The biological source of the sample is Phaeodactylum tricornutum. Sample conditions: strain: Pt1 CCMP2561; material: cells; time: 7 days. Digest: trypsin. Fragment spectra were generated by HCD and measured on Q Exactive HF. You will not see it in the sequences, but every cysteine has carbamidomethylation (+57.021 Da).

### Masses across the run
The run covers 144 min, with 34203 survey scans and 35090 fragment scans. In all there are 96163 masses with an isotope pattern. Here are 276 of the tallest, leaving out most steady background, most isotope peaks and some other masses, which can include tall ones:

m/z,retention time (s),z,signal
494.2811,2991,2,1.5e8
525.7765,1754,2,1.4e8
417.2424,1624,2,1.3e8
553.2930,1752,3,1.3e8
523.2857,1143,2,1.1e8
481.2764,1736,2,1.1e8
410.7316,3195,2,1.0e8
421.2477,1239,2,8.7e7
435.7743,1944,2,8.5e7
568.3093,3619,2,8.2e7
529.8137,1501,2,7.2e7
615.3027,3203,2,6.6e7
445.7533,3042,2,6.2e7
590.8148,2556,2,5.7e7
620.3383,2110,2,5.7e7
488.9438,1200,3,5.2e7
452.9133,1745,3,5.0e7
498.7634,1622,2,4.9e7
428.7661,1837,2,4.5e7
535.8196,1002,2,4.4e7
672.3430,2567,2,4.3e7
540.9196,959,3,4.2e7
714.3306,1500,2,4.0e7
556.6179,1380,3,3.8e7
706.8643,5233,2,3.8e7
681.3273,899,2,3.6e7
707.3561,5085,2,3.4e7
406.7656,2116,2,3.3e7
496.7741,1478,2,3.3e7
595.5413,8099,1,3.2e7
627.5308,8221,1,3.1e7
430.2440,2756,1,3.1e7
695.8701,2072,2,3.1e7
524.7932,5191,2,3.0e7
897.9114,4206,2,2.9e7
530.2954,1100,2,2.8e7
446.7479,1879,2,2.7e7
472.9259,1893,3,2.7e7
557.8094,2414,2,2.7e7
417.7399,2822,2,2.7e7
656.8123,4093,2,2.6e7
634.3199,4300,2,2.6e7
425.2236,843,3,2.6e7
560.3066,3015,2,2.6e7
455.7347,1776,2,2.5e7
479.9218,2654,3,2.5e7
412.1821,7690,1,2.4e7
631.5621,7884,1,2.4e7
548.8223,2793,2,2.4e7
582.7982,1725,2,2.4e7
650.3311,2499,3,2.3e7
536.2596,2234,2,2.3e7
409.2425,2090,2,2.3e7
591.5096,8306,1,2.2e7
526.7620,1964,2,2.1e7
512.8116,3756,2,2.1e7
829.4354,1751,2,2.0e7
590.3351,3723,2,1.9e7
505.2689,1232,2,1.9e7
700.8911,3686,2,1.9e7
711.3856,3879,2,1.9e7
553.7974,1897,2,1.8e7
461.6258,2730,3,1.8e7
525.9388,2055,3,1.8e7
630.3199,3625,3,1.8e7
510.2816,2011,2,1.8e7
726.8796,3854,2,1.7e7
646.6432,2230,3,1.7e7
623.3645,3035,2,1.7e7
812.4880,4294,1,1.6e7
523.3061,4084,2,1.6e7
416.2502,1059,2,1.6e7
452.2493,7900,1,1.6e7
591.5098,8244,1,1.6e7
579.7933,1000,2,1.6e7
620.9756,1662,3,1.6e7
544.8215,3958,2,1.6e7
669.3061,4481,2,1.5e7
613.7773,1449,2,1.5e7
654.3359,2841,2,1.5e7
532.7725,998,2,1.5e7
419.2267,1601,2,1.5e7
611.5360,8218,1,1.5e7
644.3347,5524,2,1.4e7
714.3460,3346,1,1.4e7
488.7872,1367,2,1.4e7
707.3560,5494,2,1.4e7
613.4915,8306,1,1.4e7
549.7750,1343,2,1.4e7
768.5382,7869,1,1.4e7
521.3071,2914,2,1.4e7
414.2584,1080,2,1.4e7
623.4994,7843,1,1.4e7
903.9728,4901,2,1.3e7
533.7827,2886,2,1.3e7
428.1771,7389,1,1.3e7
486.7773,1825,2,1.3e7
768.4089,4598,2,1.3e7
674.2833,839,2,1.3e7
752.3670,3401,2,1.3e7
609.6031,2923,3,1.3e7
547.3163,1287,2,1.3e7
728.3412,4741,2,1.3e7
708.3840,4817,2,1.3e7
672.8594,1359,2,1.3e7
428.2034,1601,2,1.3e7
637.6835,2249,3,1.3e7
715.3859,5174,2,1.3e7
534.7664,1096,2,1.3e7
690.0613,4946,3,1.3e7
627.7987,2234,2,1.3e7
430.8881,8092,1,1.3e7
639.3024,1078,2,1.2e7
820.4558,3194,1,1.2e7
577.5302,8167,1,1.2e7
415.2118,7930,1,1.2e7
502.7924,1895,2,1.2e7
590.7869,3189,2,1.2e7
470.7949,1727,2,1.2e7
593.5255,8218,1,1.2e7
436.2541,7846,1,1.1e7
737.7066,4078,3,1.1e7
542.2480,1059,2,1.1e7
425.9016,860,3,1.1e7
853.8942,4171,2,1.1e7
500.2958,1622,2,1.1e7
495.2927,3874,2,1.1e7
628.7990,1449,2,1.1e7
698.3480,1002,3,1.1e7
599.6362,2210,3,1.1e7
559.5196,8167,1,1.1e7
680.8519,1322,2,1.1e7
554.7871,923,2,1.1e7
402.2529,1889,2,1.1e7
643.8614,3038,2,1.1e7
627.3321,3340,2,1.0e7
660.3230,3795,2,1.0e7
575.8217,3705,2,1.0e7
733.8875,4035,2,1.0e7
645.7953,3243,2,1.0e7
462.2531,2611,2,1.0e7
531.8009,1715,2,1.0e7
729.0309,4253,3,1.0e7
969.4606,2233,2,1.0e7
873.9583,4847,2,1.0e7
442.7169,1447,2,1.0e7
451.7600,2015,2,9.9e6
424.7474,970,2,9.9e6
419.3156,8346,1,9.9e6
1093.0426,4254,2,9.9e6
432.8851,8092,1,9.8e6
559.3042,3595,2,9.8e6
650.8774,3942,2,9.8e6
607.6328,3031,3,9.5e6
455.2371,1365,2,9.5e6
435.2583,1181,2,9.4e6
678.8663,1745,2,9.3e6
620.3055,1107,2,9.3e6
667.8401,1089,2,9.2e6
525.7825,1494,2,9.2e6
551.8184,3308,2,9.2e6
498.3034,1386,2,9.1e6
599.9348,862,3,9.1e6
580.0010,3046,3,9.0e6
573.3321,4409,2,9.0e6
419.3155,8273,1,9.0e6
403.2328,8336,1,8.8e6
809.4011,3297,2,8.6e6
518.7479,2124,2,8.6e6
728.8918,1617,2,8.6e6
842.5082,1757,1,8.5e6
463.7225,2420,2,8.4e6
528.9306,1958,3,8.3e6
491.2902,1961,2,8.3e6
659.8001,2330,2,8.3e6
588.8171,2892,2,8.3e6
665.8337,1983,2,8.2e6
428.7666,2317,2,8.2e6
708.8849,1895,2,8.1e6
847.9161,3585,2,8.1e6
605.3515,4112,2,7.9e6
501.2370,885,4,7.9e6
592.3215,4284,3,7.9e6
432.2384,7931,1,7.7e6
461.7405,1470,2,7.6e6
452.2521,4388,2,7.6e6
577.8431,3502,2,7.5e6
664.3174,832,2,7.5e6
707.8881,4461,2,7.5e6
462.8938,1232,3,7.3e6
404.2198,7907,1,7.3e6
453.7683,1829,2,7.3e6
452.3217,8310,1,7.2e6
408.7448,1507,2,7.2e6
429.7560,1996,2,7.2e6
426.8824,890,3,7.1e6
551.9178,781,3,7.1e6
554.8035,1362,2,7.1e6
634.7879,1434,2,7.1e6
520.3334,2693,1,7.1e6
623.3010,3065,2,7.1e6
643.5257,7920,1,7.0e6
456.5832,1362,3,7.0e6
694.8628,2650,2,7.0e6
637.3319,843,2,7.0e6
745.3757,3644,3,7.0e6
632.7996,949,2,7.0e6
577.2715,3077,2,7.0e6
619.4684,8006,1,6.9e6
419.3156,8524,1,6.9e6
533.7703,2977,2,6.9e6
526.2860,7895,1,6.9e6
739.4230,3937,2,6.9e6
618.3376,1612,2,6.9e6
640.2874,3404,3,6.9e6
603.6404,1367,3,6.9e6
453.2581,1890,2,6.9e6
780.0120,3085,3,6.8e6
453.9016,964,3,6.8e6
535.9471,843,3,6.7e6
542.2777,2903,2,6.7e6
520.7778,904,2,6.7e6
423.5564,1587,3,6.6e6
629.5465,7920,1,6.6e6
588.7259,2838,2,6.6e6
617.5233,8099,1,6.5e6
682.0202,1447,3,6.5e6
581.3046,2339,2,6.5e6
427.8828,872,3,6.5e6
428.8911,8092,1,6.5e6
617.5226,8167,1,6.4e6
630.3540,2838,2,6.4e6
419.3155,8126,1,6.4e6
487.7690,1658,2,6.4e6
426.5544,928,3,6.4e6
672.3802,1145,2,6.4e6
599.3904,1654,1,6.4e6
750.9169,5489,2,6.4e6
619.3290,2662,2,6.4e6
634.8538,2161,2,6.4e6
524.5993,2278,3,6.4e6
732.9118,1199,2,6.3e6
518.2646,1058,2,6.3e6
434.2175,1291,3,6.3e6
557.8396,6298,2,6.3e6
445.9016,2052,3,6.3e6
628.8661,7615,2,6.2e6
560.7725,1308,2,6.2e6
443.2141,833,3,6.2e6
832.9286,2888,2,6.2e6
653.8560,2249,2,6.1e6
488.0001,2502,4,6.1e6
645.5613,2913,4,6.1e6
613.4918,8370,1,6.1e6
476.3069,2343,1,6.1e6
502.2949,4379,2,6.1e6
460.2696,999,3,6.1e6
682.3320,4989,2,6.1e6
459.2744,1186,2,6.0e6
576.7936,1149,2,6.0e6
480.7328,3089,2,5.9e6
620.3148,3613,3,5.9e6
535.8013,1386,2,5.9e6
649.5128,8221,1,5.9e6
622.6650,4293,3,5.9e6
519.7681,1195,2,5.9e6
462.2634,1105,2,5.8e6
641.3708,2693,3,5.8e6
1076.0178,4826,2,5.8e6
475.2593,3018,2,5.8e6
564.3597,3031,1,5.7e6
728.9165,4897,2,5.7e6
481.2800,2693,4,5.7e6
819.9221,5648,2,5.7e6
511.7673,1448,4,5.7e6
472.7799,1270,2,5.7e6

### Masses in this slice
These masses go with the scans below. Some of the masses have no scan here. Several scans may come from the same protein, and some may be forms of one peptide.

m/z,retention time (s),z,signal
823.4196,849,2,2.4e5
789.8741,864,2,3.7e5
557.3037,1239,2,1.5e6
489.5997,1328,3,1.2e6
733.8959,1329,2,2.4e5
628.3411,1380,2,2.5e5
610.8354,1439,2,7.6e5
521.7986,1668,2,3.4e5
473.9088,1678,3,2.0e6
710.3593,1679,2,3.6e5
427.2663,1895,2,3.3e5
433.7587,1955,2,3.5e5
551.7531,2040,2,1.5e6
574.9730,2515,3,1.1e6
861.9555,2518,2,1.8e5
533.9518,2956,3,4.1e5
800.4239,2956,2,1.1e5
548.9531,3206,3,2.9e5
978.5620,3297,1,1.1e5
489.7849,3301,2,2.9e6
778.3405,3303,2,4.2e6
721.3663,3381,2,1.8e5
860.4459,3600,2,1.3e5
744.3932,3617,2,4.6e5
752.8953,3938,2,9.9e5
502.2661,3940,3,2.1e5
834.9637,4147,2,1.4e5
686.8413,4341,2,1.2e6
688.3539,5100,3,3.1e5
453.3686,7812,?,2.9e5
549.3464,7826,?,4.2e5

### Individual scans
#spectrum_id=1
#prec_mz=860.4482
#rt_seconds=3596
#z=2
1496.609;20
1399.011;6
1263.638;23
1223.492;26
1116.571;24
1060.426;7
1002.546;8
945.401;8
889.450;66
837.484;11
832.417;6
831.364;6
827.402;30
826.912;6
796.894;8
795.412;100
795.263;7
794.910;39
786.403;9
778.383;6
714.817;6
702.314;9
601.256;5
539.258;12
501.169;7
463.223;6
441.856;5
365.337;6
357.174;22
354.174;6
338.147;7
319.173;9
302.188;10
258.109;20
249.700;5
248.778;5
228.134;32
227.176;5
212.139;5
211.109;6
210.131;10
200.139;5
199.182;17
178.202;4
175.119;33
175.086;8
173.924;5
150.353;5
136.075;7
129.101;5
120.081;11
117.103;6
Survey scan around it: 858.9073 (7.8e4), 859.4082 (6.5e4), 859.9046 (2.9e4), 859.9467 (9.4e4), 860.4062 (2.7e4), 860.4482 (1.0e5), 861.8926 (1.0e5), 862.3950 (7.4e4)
Likeliest peptide: VQEVFNIGGTGNIAGSR isolated at M+1
Match confidence: 99%
Protein: Translation initiation factor IF-2, chloroplastic (PTTT1_LOCUS47509, A0A8J9XBY4)
Identified fragments: 120.081 immonium F | 175.119 y1 | 200.139 a2 | 211.109 b2-NH3 | 228.134 b2 | 319.173 y3 | 357.174 b3 | 832.417 y9 | 889.450 y10 | 1002.546 y11 | 1116.571 y12 | 1263.638 y13

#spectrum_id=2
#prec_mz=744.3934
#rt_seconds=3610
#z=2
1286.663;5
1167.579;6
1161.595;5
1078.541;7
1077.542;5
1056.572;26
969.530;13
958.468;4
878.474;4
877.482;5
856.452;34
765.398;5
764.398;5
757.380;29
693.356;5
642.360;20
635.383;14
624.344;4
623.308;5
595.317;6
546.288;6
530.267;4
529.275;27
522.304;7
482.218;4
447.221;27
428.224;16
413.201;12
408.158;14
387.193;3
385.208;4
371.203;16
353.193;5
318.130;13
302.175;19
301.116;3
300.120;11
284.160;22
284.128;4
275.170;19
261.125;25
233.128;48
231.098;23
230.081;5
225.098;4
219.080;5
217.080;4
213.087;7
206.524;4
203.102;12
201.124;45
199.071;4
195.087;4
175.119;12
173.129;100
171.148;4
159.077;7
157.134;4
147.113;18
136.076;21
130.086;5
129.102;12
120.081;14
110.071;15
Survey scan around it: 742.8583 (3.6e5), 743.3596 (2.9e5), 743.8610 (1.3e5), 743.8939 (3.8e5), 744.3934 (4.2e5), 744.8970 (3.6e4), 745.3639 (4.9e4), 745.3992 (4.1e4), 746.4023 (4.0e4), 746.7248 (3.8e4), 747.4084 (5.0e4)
Likeliest peptide: SLTESLVDLTGHSK isolated at M+1
Match confidence: 99%
Protein: Coronin (PHATRDRAFT_45580, B7FY56)
Identified fragments: 110.071 immonium H | 129.102 y1-H2O | 130.086 y1-NH3 | 147.113 y1 | 159.077 TG internal | 173.129 a2 | 195.087 GH internal | 199.071 ES-H2O internal | 201.124 b2 | 203.102 TE-CO internal | 213.087 TE-H2O internal | 217.080 ES internal | 225.098 HS internal | 231.098 TE internal | 284.160 b3-H2O | 300.120 TES-H2O internal | 302.175 b3 | 318.130 TES internal | 353.193 y3-H2O | 371.203 y3 | 413.201 b4-H2O | 428.224 y4 | 529.275 y5 | 624.344 y6-H2O | 642.360 y6 | 757.380 y7 | 856.452 y8 | 969.530 y9 | 1056.572 y10 | 1167.579 y11-H2O | 1286.663 y12

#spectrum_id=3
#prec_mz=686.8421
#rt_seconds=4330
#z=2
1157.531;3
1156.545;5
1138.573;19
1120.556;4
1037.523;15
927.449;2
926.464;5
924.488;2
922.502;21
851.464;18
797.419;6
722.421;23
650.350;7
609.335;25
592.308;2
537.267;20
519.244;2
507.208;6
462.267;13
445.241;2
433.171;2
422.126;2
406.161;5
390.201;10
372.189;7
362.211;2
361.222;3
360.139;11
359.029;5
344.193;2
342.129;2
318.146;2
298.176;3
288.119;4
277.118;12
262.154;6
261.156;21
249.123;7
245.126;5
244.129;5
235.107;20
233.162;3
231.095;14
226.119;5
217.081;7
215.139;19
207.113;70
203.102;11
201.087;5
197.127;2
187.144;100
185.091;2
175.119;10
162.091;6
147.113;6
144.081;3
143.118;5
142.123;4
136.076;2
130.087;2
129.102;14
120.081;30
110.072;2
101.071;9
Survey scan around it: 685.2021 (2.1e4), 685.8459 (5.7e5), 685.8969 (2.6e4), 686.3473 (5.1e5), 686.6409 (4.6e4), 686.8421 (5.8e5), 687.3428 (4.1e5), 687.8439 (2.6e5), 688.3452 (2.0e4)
Likeliest peptide: SFTDAELFTVSR
Match confidence: 99%
Protein: phosphoenolpyruvate carboxylase (ptpepc2, F1SXA2)
Identified fragments: 120.081 immonium F | 175.119 y1 | 201.087 AE internal | 207.113 a2 | 217.081 TD internal | 235.107 b2 | 245.126 y2-NH3 | 249.123 FT internal | 262.154 y2 | 288.119 TDA internal | 318.146 b3-H2O | 344.193 y3-NH3 | 361.222 y3 | 372.189 ELF-H2O internal | 390.201 ELF internal | 433.171 b4-H2O | 445.241 y4-NH3 | 462.267 y4 | 592.308 y5-NH3 | 609.335 y5 | 722.421 y6 | 851.464 y7 | 922.502 y8 | 1037.523 y9 | 1120.556 y10-H2O | 1138.573 y10

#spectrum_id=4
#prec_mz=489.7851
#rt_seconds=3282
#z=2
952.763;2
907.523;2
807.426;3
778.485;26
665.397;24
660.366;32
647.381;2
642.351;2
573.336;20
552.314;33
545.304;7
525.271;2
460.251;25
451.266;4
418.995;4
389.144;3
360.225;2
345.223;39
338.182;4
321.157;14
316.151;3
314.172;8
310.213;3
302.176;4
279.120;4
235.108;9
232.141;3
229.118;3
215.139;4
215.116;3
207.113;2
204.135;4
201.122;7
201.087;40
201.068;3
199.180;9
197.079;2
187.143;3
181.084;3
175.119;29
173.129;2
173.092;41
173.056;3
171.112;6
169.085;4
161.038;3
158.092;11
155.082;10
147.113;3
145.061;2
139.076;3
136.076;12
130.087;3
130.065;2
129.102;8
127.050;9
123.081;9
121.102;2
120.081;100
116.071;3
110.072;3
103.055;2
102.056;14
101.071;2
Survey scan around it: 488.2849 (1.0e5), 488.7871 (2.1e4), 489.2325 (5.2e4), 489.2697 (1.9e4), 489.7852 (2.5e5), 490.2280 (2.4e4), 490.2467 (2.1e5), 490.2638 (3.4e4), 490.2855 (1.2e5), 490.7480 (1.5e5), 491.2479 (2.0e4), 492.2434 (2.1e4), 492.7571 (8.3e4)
Likeliest peptide: AELLTIYR
Match confidence: 99%
Protein: phosphoenolpyruvate carboxylase (ptpepc2, F1SXA2)
Identified fragments: 102.056 immonium E | 136.076 immonium Y | 158.092 y1-NH3 | 173.092 a2 | 175.119 y1 | 201.087 b2 | 314.172 b3 | 321.157 y2-NH3 | 338.182 y2 | 451.266 y3 | 552.314 y4 | 647.381 y5-H2O | 665.397 y5 | 778.485 y6 | 907.523 y7
Probably co-isolated: GDFSIDLGR, charge 2, m/z 490.24; its peaks: 173.056 b2 | 232.141 y2 | 345.223 y3 | 460.251 y4 | 573.336 y5 | 660.366 y6

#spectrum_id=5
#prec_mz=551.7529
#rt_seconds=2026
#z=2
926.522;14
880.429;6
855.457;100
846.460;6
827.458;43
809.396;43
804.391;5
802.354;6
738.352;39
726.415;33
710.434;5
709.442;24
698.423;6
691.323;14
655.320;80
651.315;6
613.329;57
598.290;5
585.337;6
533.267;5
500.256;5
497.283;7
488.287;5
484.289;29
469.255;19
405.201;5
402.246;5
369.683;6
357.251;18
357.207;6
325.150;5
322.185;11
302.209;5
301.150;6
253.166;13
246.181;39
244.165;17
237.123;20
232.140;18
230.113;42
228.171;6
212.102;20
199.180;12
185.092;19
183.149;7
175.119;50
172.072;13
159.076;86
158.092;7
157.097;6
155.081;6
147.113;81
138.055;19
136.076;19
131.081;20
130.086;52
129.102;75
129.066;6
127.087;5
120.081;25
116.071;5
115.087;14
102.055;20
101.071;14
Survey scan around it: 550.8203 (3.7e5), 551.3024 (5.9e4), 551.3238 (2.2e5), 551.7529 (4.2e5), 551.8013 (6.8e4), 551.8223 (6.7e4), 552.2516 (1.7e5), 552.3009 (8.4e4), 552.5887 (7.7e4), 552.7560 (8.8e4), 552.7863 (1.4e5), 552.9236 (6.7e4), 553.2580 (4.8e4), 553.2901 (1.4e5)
Likeliest peptide: TGAAM[Oxidation]GEFFR
Match confidence: 99%
Protein: ATP synthase subunit alpha (PTTT1_LOCUS15819, A0A8J9S2W4)
Identified fragments: 102.055 immonium E | 120.081 immonium F | 131.081 a2 | 158.092 y1-NH3 | 159.076 b2 | 175.119 y1 | 212.102 b3-H2O | 230.113 b3 | 301.150 b4 | 322.185 y2 | 469.255 y3 | 655.320 y5 | 738.352 y6-CH4SO | 802.354 y6 | 809.396 y7-CH4SO | 880.429 y8-CH4SO

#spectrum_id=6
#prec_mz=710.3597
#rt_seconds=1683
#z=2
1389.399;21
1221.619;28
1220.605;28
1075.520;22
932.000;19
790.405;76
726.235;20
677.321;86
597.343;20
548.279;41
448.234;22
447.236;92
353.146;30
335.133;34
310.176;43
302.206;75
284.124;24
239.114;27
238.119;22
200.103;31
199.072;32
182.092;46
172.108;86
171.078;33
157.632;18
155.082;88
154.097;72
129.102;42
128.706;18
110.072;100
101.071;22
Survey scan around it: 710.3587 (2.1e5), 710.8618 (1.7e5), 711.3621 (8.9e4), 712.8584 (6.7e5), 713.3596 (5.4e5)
Likeliest peptide: QATSELLETHYK
Match confidence: 99%
Protein: Nucleoside diphosphate kinase (NDK1, B7FPE8)
Identified fragments: 101.071 a1 | 110.072 immonium H | 129.102 y1-H2O | 172.108 a2 | 182.092 b2-H2O | 200.103 b2 | 239.114 TH internal | 284.124 b3-NH3 | 310.176 y2 | 447.236 y3 | 548.279 y4 | 677.321 y5 | 790.405 y6 | 1220.605 y10 | 1221.619 y10 isotope

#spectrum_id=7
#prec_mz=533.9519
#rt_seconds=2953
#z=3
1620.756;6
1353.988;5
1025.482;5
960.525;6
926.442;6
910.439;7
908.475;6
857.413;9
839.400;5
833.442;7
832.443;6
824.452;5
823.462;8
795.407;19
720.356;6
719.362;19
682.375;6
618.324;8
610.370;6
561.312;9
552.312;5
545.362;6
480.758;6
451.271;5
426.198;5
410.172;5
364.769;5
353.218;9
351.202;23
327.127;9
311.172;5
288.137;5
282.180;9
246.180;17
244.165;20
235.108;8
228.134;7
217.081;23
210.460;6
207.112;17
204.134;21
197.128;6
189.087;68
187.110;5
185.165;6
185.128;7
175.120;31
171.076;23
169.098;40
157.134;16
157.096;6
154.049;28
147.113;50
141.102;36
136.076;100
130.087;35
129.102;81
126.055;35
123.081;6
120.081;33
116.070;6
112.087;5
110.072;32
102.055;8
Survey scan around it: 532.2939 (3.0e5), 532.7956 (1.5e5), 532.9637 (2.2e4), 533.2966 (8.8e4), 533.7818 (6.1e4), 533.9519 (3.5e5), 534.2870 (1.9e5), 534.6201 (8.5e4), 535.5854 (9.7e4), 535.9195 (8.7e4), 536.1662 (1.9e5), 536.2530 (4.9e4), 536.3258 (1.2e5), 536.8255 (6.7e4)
Likeliest peptide: SEPAIAAHYDSVLVK
Match confidence: 85%
Protein: phosphoenolpyruvate carboxylase (ptpepc2, F1SXA2)
Identified fragments: 102.055 immonium E | 110.072 immonium H | 129.102 y1-H2O | 130.087 y1-NH3 | 136.076 immonium Y | 147.113 y1 | 189.087 a2 | 217.081 b2 | 246.180 y2 | 282.180 PAI internal | 353.218 PAIA internal | 480.758 y8^2+ | 545.362 y5 | 561.312 PAIAAH internal | 823.462 y7 | 960.525 y8

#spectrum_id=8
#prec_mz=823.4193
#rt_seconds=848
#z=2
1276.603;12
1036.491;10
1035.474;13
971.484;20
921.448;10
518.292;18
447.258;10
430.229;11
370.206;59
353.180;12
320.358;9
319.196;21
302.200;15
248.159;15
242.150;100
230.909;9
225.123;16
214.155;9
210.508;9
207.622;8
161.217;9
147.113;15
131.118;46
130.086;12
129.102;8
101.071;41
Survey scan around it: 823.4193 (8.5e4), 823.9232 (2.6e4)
Likeliest peptide: LQQLQNM[Oxidation]QQAQATK
Match confidence: 99%
Protein: DUF6824 domain-containing protein (PHATRDRAFT_49265, B7GA14)
Identified fragments: 101.071 immonium Q | 129.102 y1-H2O | 130.086 y1-NH3 | 147.113 y1 | 214.155 a2 | 225.123 b2-NH3 | 242.150 b2 | 248.159 y2 | 319.196 y3 | 353.180 b3-NH3 | 370.206 b3 | 430.229 y4-NH3 | 447.258 y4 | 518.292 y5 | 921.448 y8 | 971.484 y9-CH4SO | 1035.474 y9

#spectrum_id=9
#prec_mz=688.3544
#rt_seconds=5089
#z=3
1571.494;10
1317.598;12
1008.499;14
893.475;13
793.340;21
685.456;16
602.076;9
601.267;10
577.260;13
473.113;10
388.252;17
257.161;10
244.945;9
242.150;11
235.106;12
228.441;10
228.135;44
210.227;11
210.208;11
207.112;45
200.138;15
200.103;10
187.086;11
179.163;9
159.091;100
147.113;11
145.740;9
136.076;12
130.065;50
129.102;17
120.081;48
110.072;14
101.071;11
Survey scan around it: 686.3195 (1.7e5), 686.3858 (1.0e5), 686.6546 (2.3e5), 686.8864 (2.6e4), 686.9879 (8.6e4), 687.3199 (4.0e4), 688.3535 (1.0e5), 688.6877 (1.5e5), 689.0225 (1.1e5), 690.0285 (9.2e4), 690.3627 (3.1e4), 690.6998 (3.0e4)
Likeliest peptide: KM[Oxidation]EATTDWAAQELAILQK
Match confidence: 90%
Protein: phosphoenolpyruvate carboxylase (ptpepc2, F1SXA2)
Identified fragments: 101.071 immonium Q | 129.102 y1-H2O | 147.113 y1 | 159.091 immonium W | 257.161 y2-H2O | 388.252 y3 | 577.260 b5 | 685.456 y6 | 793.340 b7

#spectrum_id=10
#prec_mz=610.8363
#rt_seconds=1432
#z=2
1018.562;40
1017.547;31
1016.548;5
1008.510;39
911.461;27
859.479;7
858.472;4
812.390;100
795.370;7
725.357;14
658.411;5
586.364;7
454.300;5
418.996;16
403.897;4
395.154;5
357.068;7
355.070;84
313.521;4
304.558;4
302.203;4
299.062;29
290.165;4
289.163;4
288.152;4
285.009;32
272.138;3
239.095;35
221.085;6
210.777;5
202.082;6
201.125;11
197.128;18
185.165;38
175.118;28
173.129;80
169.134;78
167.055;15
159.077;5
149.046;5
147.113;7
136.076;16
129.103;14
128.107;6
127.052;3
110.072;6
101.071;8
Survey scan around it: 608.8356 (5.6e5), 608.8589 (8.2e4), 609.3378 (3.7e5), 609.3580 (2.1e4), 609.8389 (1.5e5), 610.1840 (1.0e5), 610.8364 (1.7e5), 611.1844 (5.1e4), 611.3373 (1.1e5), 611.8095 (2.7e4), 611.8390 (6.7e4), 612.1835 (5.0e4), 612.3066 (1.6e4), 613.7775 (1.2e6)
Likeliest peptide: VIPVSGQTYTR
Match confidence: 99%
Protein: Adenylosuccinate lyase (PTTT1_LOCUS28640, A0A8J9S8I6)
Identified fragments: 101.071 immonium Q | 136.076 immonium Y | 175.118 y1 | 185.165 a2 | 725.357 y6 | 795.370 y7-NH3 | 812.390 y7 | 911.461 y8 | 1008.510 y9

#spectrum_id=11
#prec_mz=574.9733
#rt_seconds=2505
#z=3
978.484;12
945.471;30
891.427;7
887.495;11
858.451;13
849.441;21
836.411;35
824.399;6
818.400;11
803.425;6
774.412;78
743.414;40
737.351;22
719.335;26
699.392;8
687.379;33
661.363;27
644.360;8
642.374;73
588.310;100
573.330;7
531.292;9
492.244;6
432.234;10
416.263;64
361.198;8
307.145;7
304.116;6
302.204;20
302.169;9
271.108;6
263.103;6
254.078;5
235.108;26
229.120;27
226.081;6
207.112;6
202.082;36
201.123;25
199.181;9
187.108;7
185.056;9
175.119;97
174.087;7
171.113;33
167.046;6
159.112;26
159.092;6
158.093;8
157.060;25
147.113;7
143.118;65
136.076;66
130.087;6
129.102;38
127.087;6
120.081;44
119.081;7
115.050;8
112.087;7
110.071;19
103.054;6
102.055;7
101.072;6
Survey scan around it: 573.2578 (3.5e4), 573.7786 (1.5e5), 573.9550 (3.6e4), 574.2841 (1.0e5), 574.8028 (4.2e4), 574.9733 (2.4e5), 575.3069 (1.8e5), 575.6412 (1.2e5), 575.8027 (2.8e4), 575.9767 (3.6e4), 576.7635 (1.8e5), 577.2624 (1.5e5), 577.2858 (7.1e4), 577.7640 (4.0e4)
Likeliest peptide: KYAETGSVISVGDGIAR
Match confidence: 99%
Protein: ATP synthase subunit alpha (PTTT1_LOCUS15819, A0A8J9S2W4)
Identified fragments: 102.055 immonium E | 112.087 immonium R-NH3 | 136.076 immonium Y | 143.118 GI-CO internal | 158.093 y1-NH3 | 159.112 SV-CO internal | 171.113 GI internal | 175.119 y1 | 187.108 SV internal | 201.123 IS internal | 207.112 YA-CO internal | 235.108 YA internal | 416.263 y4 | 492.244 b4 | 531.292 y5 | 588.310 y6 | 687.379 y7 | 719.335 b7-H2O | 737.351 b7 | 774.412 y8 | 818.400 b8-H2O | 836.411 b8 | 887.495 y9

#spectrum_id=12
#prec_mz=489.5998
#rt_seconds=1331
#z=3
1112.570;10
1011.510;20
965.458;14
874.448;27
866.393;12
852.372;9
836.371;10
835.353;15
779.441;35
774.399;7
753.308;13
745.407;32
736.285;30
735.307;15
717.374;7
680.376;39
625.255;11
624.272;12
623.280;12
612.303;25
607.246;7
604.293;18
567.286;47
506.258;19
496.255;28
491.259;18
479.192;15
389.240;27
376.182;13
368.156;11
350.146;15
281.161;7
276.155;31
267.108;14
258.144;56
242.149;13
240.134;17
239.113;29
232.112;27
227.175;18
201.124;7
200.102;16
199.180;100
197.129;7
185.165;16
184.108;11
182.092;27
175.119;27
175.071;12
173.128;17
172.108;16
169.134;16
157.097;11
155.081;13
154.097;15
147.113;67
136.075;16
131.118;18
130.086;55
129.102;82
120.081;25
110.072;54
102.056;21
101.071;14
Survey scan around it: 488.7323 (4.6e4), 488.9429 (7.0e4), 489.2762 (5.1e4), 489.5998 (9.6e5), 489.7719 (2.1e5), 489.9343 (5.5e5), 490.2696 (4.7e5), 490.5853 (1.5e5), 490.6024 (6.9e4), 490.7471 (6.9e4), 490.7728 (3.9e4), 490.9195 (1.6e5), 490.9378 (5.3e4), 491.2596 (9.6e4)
Likeliest peptide: IIQTHEGAEVLEK
Match confidence: 99%
Protein: phosphoenolpyruvate carboxylase (ptpepc2, F1SXA2)
Identified fragments: 101.071 immonium Q | 102.056 immonium E | 110.072 immonium H | 129.102 y1-H2O | 130.086 y1-NH3 | 147.113 y1 | 199.180 a2 | 227.175 b2 | 258.144 y2-H2O | 276.155 y2 | 350.146 THE-H2O internal | 368.156 THE internal | 389.240 y3 | 506.258 y9^2+ | 612.303 y11-NH3^2+ | 745.407 y7 | 874.448 y8 | 1011.510 y9

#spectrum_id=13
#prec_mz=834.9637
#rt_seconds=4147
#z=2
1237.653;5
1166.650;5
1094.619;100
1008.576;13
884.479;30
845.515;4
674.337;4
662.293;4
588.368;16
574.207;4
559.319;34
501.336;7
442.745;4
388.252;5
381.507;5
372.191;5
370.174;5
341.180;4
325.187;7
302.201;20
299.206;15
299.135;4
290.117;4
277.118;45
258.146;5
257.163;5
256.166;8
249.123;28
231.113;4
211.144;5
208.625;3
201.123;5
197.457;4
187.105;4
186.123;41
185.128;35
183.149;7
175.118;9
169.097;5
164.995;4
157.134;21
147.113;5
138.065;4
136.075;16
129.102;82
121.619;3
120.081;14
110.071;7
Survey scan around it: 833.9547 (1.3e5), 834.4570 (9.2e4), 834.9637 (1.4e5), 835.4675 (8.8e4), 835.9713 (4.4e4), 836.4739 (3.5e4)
Likeliest peptide: EFLGKPLPLDSSPIR
Match confidence: 90%
Protein: phosphoenolpyruvate carboxylase (ptpepc2, F1SXA2)
Identified fragments: 120.081 immonium F | 175.118 y1 | 183.149 PL-CO internal | 186.123 GK internal | 211.144 PL internal | 249.123 a2 | 277.118 b2 | 299.206 LGK internal | 372.191 b3-H2O | 442.745 y8^2+ | 559.319 y5 | 884.479 y8 | 1094.619 y10

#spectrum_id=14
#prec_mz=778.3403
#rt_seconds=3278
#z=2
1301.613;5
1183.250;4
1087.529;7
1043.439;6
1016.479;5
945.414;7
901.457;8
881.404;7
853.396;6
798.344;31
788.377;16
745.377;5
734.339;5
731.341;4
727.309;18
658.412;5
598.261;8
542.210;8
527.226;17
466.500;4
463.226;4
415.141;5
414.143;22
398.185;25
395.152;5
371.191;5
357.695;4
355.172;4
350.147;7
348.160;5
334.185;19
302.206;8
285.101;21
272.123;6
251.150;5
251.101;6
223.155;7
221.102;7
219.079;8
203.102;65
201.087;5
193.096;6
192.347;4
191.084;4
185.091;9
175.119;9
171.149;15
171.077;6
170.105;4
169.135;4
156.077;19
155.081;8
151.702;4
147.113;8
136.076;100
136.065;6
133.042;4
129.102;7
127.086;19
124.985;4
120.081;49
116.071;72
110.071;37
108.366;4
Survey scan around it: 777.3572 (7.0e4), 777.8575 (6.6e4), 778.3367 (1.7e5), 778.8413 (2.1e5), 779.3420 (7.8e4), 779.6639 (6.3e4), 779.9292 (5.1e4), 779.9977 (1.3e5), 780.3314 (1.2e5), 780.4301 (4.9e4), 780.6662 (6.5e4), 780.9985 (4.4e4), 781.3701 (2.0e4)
Likeliest peptide: M[Oxidation]HEIAEAFTSGYSP
Match confidence: 99%
Protein: ATP synthase subunit alpha (PTTT1_LOCUS15819, A0A8J9S2W4)
Identified fragments: 110.071 immonium H | 116.071 y1 | 120.081 immonium F | 136.076 immonium Y | 185.091 y2-H2O | 201.087 AE internal | 203.102 y2 | 221.102 b2-CH4SO | 251.101 YS internal | 272.123 AEA internal | 285.101 b2 | 348.160 y3-H2O | 350.147 b3-CH4SO | 395.152 SGYS internal | 414.143 b3 | 463.226 b4-CH4SO | 527.226 b4 | 598.261 b5 | 727.309 b6 | 798.344 b7 | 945.414 b8

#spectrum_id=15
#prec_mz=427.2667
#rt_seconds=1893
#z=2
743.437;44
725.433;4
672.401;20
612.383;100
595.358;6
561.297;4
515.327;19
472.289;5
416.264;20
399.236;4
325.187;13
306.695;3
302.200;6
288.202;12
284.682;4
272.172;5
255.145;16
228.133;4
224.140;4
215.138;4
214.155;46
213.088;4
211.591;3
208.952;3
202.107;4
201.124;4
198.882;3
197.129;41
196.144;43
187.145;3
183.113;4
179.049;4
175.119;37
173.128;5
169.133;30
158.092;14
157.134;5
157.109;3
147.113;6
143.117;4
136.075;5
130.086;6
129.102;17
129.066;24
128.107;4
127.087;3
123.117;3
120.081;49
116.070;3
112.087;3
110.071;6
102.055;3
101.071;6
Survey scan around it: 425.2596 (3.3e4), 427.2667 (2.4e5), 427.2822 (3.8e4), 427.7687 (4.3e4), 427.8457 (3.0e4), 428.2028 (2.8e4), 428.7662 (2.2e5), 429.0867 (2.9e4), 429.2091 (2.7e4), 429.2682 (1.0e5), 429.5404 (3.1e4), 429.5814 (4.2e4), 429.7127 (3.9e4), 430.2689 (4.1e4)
Likeliest peptide: QIPVQLR
Match confidence: 99%
Protein: HSF-type DNA-binding domain-containing protein (PTTT1_LOCUS29496, A0A8J9TPV7)
Identified fragments: 101.071 a1 | 112.087 immonium R-NH3 | 157.109 y1-H2O | 158.092 y1-NH3 | 175.119 y1 | 214.155 a2 | 224.140 b2-H2O | 288.202 y2 | 306.695 y5^2+ | 325.187 PVQ internal | 399.236 y3-NH3 | 416.264 y3 | 515.327 y4 | 595.358 y5-NH3 | 612.383 y5

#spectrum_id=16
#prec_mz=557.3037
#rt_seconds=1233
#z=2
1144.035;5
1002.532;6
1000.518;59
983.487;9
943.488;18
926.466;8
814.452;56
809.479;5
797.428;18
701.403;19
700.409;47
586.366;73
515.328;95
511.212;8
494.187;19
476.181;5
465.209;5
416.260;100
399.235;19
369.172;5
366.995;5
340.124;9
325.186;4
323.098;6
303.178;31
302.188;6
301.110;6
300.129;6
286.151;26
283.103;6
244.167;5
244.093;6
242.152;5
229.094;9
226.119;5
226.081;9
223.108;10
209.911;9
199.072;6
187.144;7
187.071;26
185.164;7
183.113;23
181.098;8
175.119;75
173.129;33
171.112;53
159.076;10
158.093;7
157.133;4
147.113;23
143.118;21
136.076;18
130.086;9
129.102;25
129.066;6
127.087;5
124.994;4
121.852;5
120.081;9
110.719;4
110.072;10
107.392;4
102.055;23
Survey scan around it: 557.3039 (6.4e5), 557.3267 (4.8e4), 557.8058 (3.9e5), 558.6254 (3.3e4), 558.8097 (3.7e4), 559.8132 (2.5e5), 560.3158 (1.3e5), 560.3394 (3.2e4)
Likeliest peptide: LGENNAVLQR
Match confidence: 99%
Protein: phosphoenolpyruvate carboxylase (ptpepc2, F1SXA2)
Identified fragments: 102.055 immonium E | 143.118 a2 | 158.093 y1-NH3 | 159.076 GE-CO internal | 171.112 b2 | 175.119 y1 | 187.071 GE internal | 226.081 EN-H2O internal | 229.094 NN internal | 244.093 EN internal | 286.151 y2-NH3 | 300.129 NNA internal | 303.178 y2 | 399.235 y3-NH3 | 416.260 y3 | 511.212 b5-NH3 | 515.328 y4 | 586.366 y5 | 700.409 y6 | 797.428 y7-NH3 | 814.452 y7 | 926.466 y8-NH3 | 943.488 y8 | 983.487 y9-NH3 | 1000.518 y9

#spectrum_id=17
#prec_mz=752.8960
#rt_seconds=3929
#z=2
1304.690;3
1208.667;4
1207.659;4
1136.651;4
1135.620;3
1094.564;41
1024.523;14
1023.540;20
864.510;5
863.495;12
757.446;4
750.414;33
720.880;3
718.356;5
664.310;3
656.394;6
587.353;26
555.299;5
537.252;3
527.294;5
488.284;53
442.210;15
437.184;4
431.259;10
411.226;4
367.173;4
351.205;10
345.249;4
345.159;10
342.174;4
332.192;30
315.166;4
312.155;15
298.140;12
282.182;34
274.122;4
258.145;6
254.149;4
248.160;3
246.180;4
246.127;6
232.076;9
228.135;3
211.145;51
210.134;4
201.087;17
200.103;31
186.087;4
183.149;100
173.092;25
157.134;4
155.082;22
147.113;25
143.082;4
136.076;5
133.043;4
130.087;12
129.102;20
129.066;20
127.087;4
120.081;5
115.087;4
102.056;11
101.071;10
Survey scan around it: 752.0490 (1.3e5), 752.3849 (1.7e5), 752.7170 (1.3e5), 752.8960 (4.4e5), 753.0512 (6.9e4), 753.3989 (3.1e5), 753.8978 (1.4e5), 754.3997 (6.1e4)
Likeliest peptide: AEPLACIYVGVGQK
Match confidence: 99%
Protein: ATP synthase subunit alpha (PTTT1_LOCUS15819, A0A8J9S2W4)
Identified fragments: 101.071 immonium Q | 102.056 immonium E | 129.102 y1-H2O | 130.087 y1-NH3 | 133.043 immonium C(cam) | 136.076 immonium Y | 147.113 y1 | 173.092 a2 | 183.149 PL-CO internal | 186.087 GQ internal | 201.087 b2 | 211.145 PL internal | 232.076 AC internal | 246.127 CI-CO internal | 258.145 y2-NH3 | 274.122 CI internal | 282.182 PLA internal | 298.140 b3 | 315.166 y3-NH3 | 332.192 y3 | 342.174 GVGQ internal | 345.159 LAC internal | 411.226 b4 | 431.259 y4 | 437.184 CIY internal | 442.210 PLAC internal | 488.284 y5 | 555.299 PLACI internal | 587.353 y6 | 718.356 PLACIY internal | 750.414 y7 | 863.495 y8 | 1023.540 y9 | 1094.564 y10 | 1207.659 y11 | 1208.667 y11 isotope | 1304.690 y12

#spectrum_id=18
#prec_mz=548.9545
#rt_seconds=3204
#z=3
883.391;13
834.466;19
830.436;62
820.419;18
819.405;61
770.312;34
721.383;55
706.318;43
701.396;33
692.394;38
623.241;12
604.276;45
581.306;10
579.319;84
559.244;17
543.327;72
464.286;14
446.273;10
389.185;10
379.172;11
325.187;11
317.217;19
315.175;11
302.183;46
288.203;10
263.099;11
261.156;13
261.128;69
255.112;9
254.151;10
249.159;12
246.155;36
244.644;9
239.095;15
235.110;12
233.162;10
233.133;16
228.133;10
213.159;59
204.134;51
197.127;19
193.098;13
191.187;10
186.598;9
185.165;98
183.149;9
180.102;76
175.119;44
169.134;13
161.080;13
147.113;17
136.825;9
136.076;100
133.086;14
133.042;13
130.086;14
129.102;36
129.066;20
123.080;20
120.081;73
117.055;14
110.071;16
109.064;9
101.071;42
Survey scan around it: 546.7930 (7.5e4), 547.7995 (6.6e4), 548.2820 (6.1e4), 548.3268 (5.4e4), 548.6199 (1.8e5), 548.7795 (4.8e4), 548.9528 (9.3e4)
Likeliest peptide: M[Oxidation]LGATNPLESAPGTIR isolated at M+1
Match confidence: 99%
Protein: Nucleoside diphosphate kinase (NDK1, B7FPE8)
Identified fragments: 175.119 y1 | 197.127 b2-CH4SO | 233.133 a2 | 254.151 b3-CH4SO | 261.128 b2 | 288.203 y2 | 325.187 b4-CH4SO | 389.185 b4 | 446.273 y4 | 543.327 y5 | 604.276 b6 | 701.396 y7 | 830.436 y8

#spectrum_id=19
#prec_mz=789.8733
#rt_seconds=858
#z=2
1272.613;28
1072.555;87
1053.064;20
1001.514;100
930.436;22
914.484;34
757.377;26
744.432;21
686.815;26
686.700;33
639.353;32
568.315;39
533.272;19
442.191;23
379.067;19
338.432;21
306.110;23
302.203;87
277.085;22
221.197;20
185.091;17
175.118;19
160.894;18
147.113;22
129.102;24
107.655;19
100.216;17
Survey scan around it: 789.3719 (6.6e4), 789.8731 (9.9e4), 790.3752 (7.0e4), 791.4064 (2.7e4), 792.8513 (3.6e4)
Likeliest peptide: TGM[Oxidation]EAASFQAHQGVK isolated at M+1
Match confidence: 99%
Protein: Coronin (PHATRDRAFT_45580, B7FY56)
Identified fragments: 129.102 y1-H2O | 147.113 y1 | 277.085 M[Oxidation]E internal | 306.110 b3 | 442.191 b5-CH4SO | 568.315 y5 | 639.353 y6 | 914.484 y8 | 1001.514 y9 | 1072.555 y10 | 1272.613 y12

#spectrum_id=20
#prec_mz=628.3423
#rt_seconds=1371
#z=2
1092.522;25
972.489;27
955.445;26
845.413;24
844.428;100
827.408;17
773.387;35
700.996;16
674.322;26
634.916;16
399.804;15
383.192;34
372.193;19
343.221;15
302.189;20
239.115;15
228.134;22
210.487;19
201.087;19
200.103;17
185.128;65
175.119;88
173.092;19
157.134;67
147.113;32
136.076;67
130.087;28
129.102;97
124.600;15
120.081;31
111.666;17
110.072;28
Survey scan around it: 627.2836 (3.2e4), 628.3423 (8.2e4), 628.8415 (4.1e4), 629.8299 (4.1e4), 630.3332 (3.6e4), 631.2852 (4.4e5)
Likeliest peptide: AIVQAVEQQGGR
Match confidence: 99%
Protein: DUF6824 domain-containing protein (PHATRDRAFT_49265, B7GA14)
Identified fragments: 157.134 a2 | 175.119 y1 | 185.128 b2 | 200.103 QA internal | 228.134 VQ internal | 674.322 y6 | 773.387 y7 | 827.408 y8-NH3 | 844.428 y8 | 972.489 y9

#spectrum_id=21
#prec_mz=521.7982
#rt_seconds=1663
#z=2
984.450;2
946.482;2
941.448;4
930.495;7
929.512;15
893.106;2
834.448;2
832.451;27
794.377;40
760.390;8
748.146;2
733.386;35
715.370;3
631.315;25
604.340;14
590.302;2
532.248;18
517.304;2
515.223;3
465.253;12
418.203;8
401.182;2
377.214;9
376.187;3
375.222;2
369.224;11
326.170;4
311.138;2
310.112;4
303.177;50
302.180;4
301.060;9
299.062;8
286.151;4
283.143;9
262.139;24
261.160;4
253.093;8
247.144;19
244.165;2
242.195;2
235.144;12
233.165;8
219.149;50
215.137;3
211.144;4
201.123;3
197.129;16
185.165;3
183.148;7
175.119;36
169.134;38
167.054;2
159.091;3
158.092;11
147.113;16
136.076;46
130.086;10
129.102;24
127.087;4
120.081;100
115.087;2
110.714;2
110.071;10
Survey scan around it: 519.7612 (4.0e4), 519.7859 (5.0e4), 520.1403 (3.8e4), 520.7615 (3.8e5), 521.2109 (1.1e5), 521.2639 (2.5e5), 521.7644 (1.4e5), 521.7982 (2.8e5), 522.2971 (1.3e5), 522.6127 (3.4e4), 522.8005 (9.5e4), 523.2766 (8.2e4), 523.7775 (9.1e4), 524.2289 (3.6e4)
Likeliest peptide: IPVENITTR
Match confidence: 99%
Protein: HSF-type DNA-binding domain-containing protein (PTTT1_LOCUS29496, A0A8J9TPV7)
Identified fragments: 158.092 y1-NH3 | 175.119 y1 | 183.148 a2 | 211.144 b2 | 326.170 PVE internal | 377.214 y3 | 465.253 y8^2+ | 604.340 y5 | 715.370 y6-H2O | 733.386 y6 | 832.451 y7 | 929.512 y8

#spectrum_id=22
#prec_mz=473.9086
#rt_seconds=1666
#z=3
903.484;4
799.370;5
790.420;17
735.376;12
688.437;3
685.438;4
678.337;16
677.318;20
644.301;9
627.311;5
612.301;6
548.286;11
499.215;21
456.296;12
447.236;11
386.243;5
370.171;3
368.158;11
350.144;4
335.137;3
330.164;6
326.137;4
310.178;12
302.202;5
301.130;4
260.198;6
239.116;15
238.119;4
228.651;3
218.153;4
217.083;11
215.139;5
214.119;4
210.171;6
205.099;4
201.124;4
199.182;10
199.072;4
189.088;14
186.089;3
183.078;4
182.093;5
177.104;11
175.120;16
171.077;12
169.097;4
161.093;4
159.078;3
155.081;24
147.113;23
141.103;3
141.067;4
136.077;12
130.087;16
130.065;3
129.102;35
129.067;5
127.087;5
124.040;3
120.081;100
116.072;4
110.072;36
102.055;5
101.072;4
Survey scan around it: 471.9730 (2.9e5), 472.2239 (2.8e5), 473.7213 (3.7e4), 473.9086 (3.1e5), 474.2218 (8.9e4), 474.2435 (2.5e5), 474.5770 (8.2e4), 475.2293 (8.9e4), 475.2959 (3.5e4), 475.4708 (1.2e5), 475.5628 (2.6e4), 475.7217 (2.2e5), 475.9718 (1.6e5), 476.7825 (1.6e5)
The same neutral mass as scan 6, at another charge and at about the same time. Recurring here: that scan's y2, y3, y4, y5 and y6.
Likeliest peptide: QATSELLETHYK
Match confidence: 99%
Protein: Nucleoside diphosphate kinase (NDK1, B7FPE8)
Identified fragments: 101.072 a1 | 102.055 immonium E | 110.072 immonium H | 129.102 y1-H2O | 130.087 y1-NH3 | 136.077 immonium Y | 147.113 y1 | 182.093 b2-H2O | 183.078 b2-NH3 | 310.178 y2 | 330.164 y5-H2O^2+ | 350.144 ETH-H2O internal | 368.158 ETH internal | 370.171 b4-H2O | 447.236 y3 | 499.215 b5-H2O | 548.286 y4 | 612.301 b6-H2O | 677.318 y5 | 790.420 y6 | 903.484 y7

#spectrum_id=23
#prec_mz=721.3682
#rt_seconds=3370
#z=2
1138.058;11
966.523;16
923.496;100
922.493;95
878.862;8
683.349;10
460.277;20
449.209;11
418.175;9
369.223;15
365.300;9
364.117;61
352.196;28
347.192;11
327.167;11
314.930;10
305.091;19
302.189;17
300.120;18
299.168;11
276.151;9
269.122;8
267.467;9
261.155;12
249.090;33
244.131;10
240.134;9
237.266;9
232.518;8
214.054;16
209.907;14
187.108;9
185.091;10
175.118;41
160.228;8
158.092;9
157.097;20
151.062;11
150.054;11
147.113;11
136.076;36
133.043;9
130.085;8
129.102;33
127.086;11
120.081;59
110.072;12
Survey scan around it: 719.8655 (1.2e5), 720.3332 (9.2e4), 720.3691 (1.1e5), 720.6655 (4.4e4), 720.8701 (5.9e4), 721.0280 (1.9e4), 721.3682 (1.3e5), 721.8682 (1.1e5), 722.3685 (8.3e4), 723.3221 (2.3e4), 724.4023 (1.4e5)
Likeliest peptide: TM[Oxidation]DIYTAAVLAEK
Match confidence: 99%
Protein: phosphoenolpyruvate carboxylase (ptpepc2, F1SXA2)
Identified fragments: 129.102 y1-H2O | 130.085 y1-NH3 | 136.076 immonium Y | 147.113 y1 | 185.091 b2-CH4SO | 249.090 b2 | 300.120 b3-CH4SO | 347.192 y3 | 364.117 b3 | 460.277 y4

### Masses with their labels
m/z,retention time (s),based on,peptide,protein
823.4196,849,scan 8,LQQLQNM[Oxidation]QQAQATK,DUF6824 domain-containing protein (B7GA14)
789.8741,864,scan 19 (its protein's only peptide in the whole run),TGM[Oxidation]EAASFQAHQGVK isolated at M+1,Coronin (B7FY56) (rests on one peptide)
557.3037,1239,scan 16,LGENNAVLQR,ptpepc2
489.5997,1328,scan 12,IIQTHEGAEVLEK,ptpepc2
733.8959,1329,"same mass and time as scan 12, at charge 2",IIQTHEGAEVLEK,ptpepc2
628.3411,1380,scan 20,AIVQAVEQQGGR,DUF6824 domain-containing protein (B7GA14)
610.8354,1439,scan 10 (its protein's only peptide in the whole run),VIPVSGQTYTR,Adenylosuccinate lyase (A0A8J9S8I6) (rests on one peptide)
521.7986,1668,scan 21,IPVENITTR,HSF-type DNA-binding domain-containing protein (A0A8J9TPV7)
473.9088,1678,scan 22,QATSELLETHYK,NDK1
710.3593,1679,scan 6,QATSELLETHYK,NDK1
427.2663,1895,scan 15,QIPVQLR,HSF-type DNA-binding domain-containing protein (A0A8J9TPV7)
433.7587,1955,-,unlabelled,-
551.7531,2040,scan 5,TGAAM[Oxidation]GEFFR,ATP synthase subunit alpha (A0A8J9S2W4)
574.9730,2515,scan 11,KYAETGSVISVGDGIAR,ATP synthase subunit alpha (A0A8J9S2W4)
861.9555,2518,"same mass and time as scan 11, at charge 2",KYAETGSVISVGDGIAR,ATP synthase subunit alpha (A0A8J9S2W4)
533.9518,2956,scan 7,SEPAIAAHYDSVLVK,ptpepc2
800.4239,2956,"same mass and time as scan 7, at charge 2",SEPAIAAHYDSVLVK,ptpepc2
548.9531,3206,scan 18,M[Oxidation]LGATNPLESAPGTIR isolated at M+1,NDK1
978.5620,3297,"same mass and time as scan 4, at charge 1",AELLTIYR,ptpepc2
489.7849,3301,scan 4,AELLTIYR,ptpepc2
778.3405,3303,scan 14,M[Oxidation]HEIAEAFTSGYSP,ATP synthase subunit alpha (A0A8J9S2W4)
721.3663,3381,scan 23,TM[Oxidation]DIYTAAVLAEK,ptpepc2
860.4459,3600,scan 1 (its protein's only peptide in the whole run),VQEVFNIGGTGNIAGSR isolated at M+1,"Translation initiation factor IF-2, chloroplastic (A0A8J9XBY4) (rests on one peptide)"
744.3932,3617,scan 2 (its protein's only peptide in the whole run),SLTESLVDLTGHSK isolated at M+1,Coronin (B7FY56) (rests on one peptide)
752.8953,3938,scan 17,AEPLACIYVGVGQK,ATP synthase subunit alpha (A0A8J9S2W4)
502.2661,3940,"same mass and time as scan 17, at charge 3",AEPLACIYVGVGQK,ATP synthase subunit alpha (A0A8J9S2W4)
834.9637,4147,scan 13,EFLGKPLPLDSSPIR,ptpepc2
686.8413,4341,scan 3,SFTDAELFTVSR,ptpepc2
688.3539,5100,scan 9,KM[Oxidation]EATTDWAAQELAILQK,ptpepc2
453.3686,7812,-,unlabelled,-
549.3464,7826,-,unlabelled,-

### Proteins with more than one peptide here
- Scans 2 and 19: 2 peptides of Coronin (PHATRDRAFT_45580, B7FY56). These scans cover residues 127-140 and 213-227 of its 450 residues.
- Scans 3, 4, 7, 9, 12, 13, 16 and 23: 8 peptides of phosphoenolpyruvate carboxylase (ptpepc2, F1SXA2). These scans cover residues 103-115, 154-165, 336-350, 426-443, 474-481, 757-769, 901-915 and 946-955 of its 1009 residues.
- Scans 5, 11, 14 and 17: 4 peptides of ATP synthase subunit alpha (PTTT1_LOCUS15819, A0A8J9S2W4). These scans cover residues 42-58, 208-221, 261-270 and 510-523 of its 523 residues.
- Scans 6, 18 and 22: 2 peptides of Nucleoside diphosphate kinase (NDK1, B7FPE8). These scans cover residues 42-53 and 90-105 of its 152 residues.
- Scans 8 and 20: 2 peptides of DUF6824 domain-containing protein (PHATRDRAFT_49265, B7GA14). These scans cover residues 66-77 and 395-408 of its 616 residues.
- Scans 15 and 21: 2 peptides of HSF-type DNA-binding domain-containing protein (PTTT1_LOCUS29496, A0A8J9TPV7). These scans cover residues 256-264 and 300-306 of its 425 residues.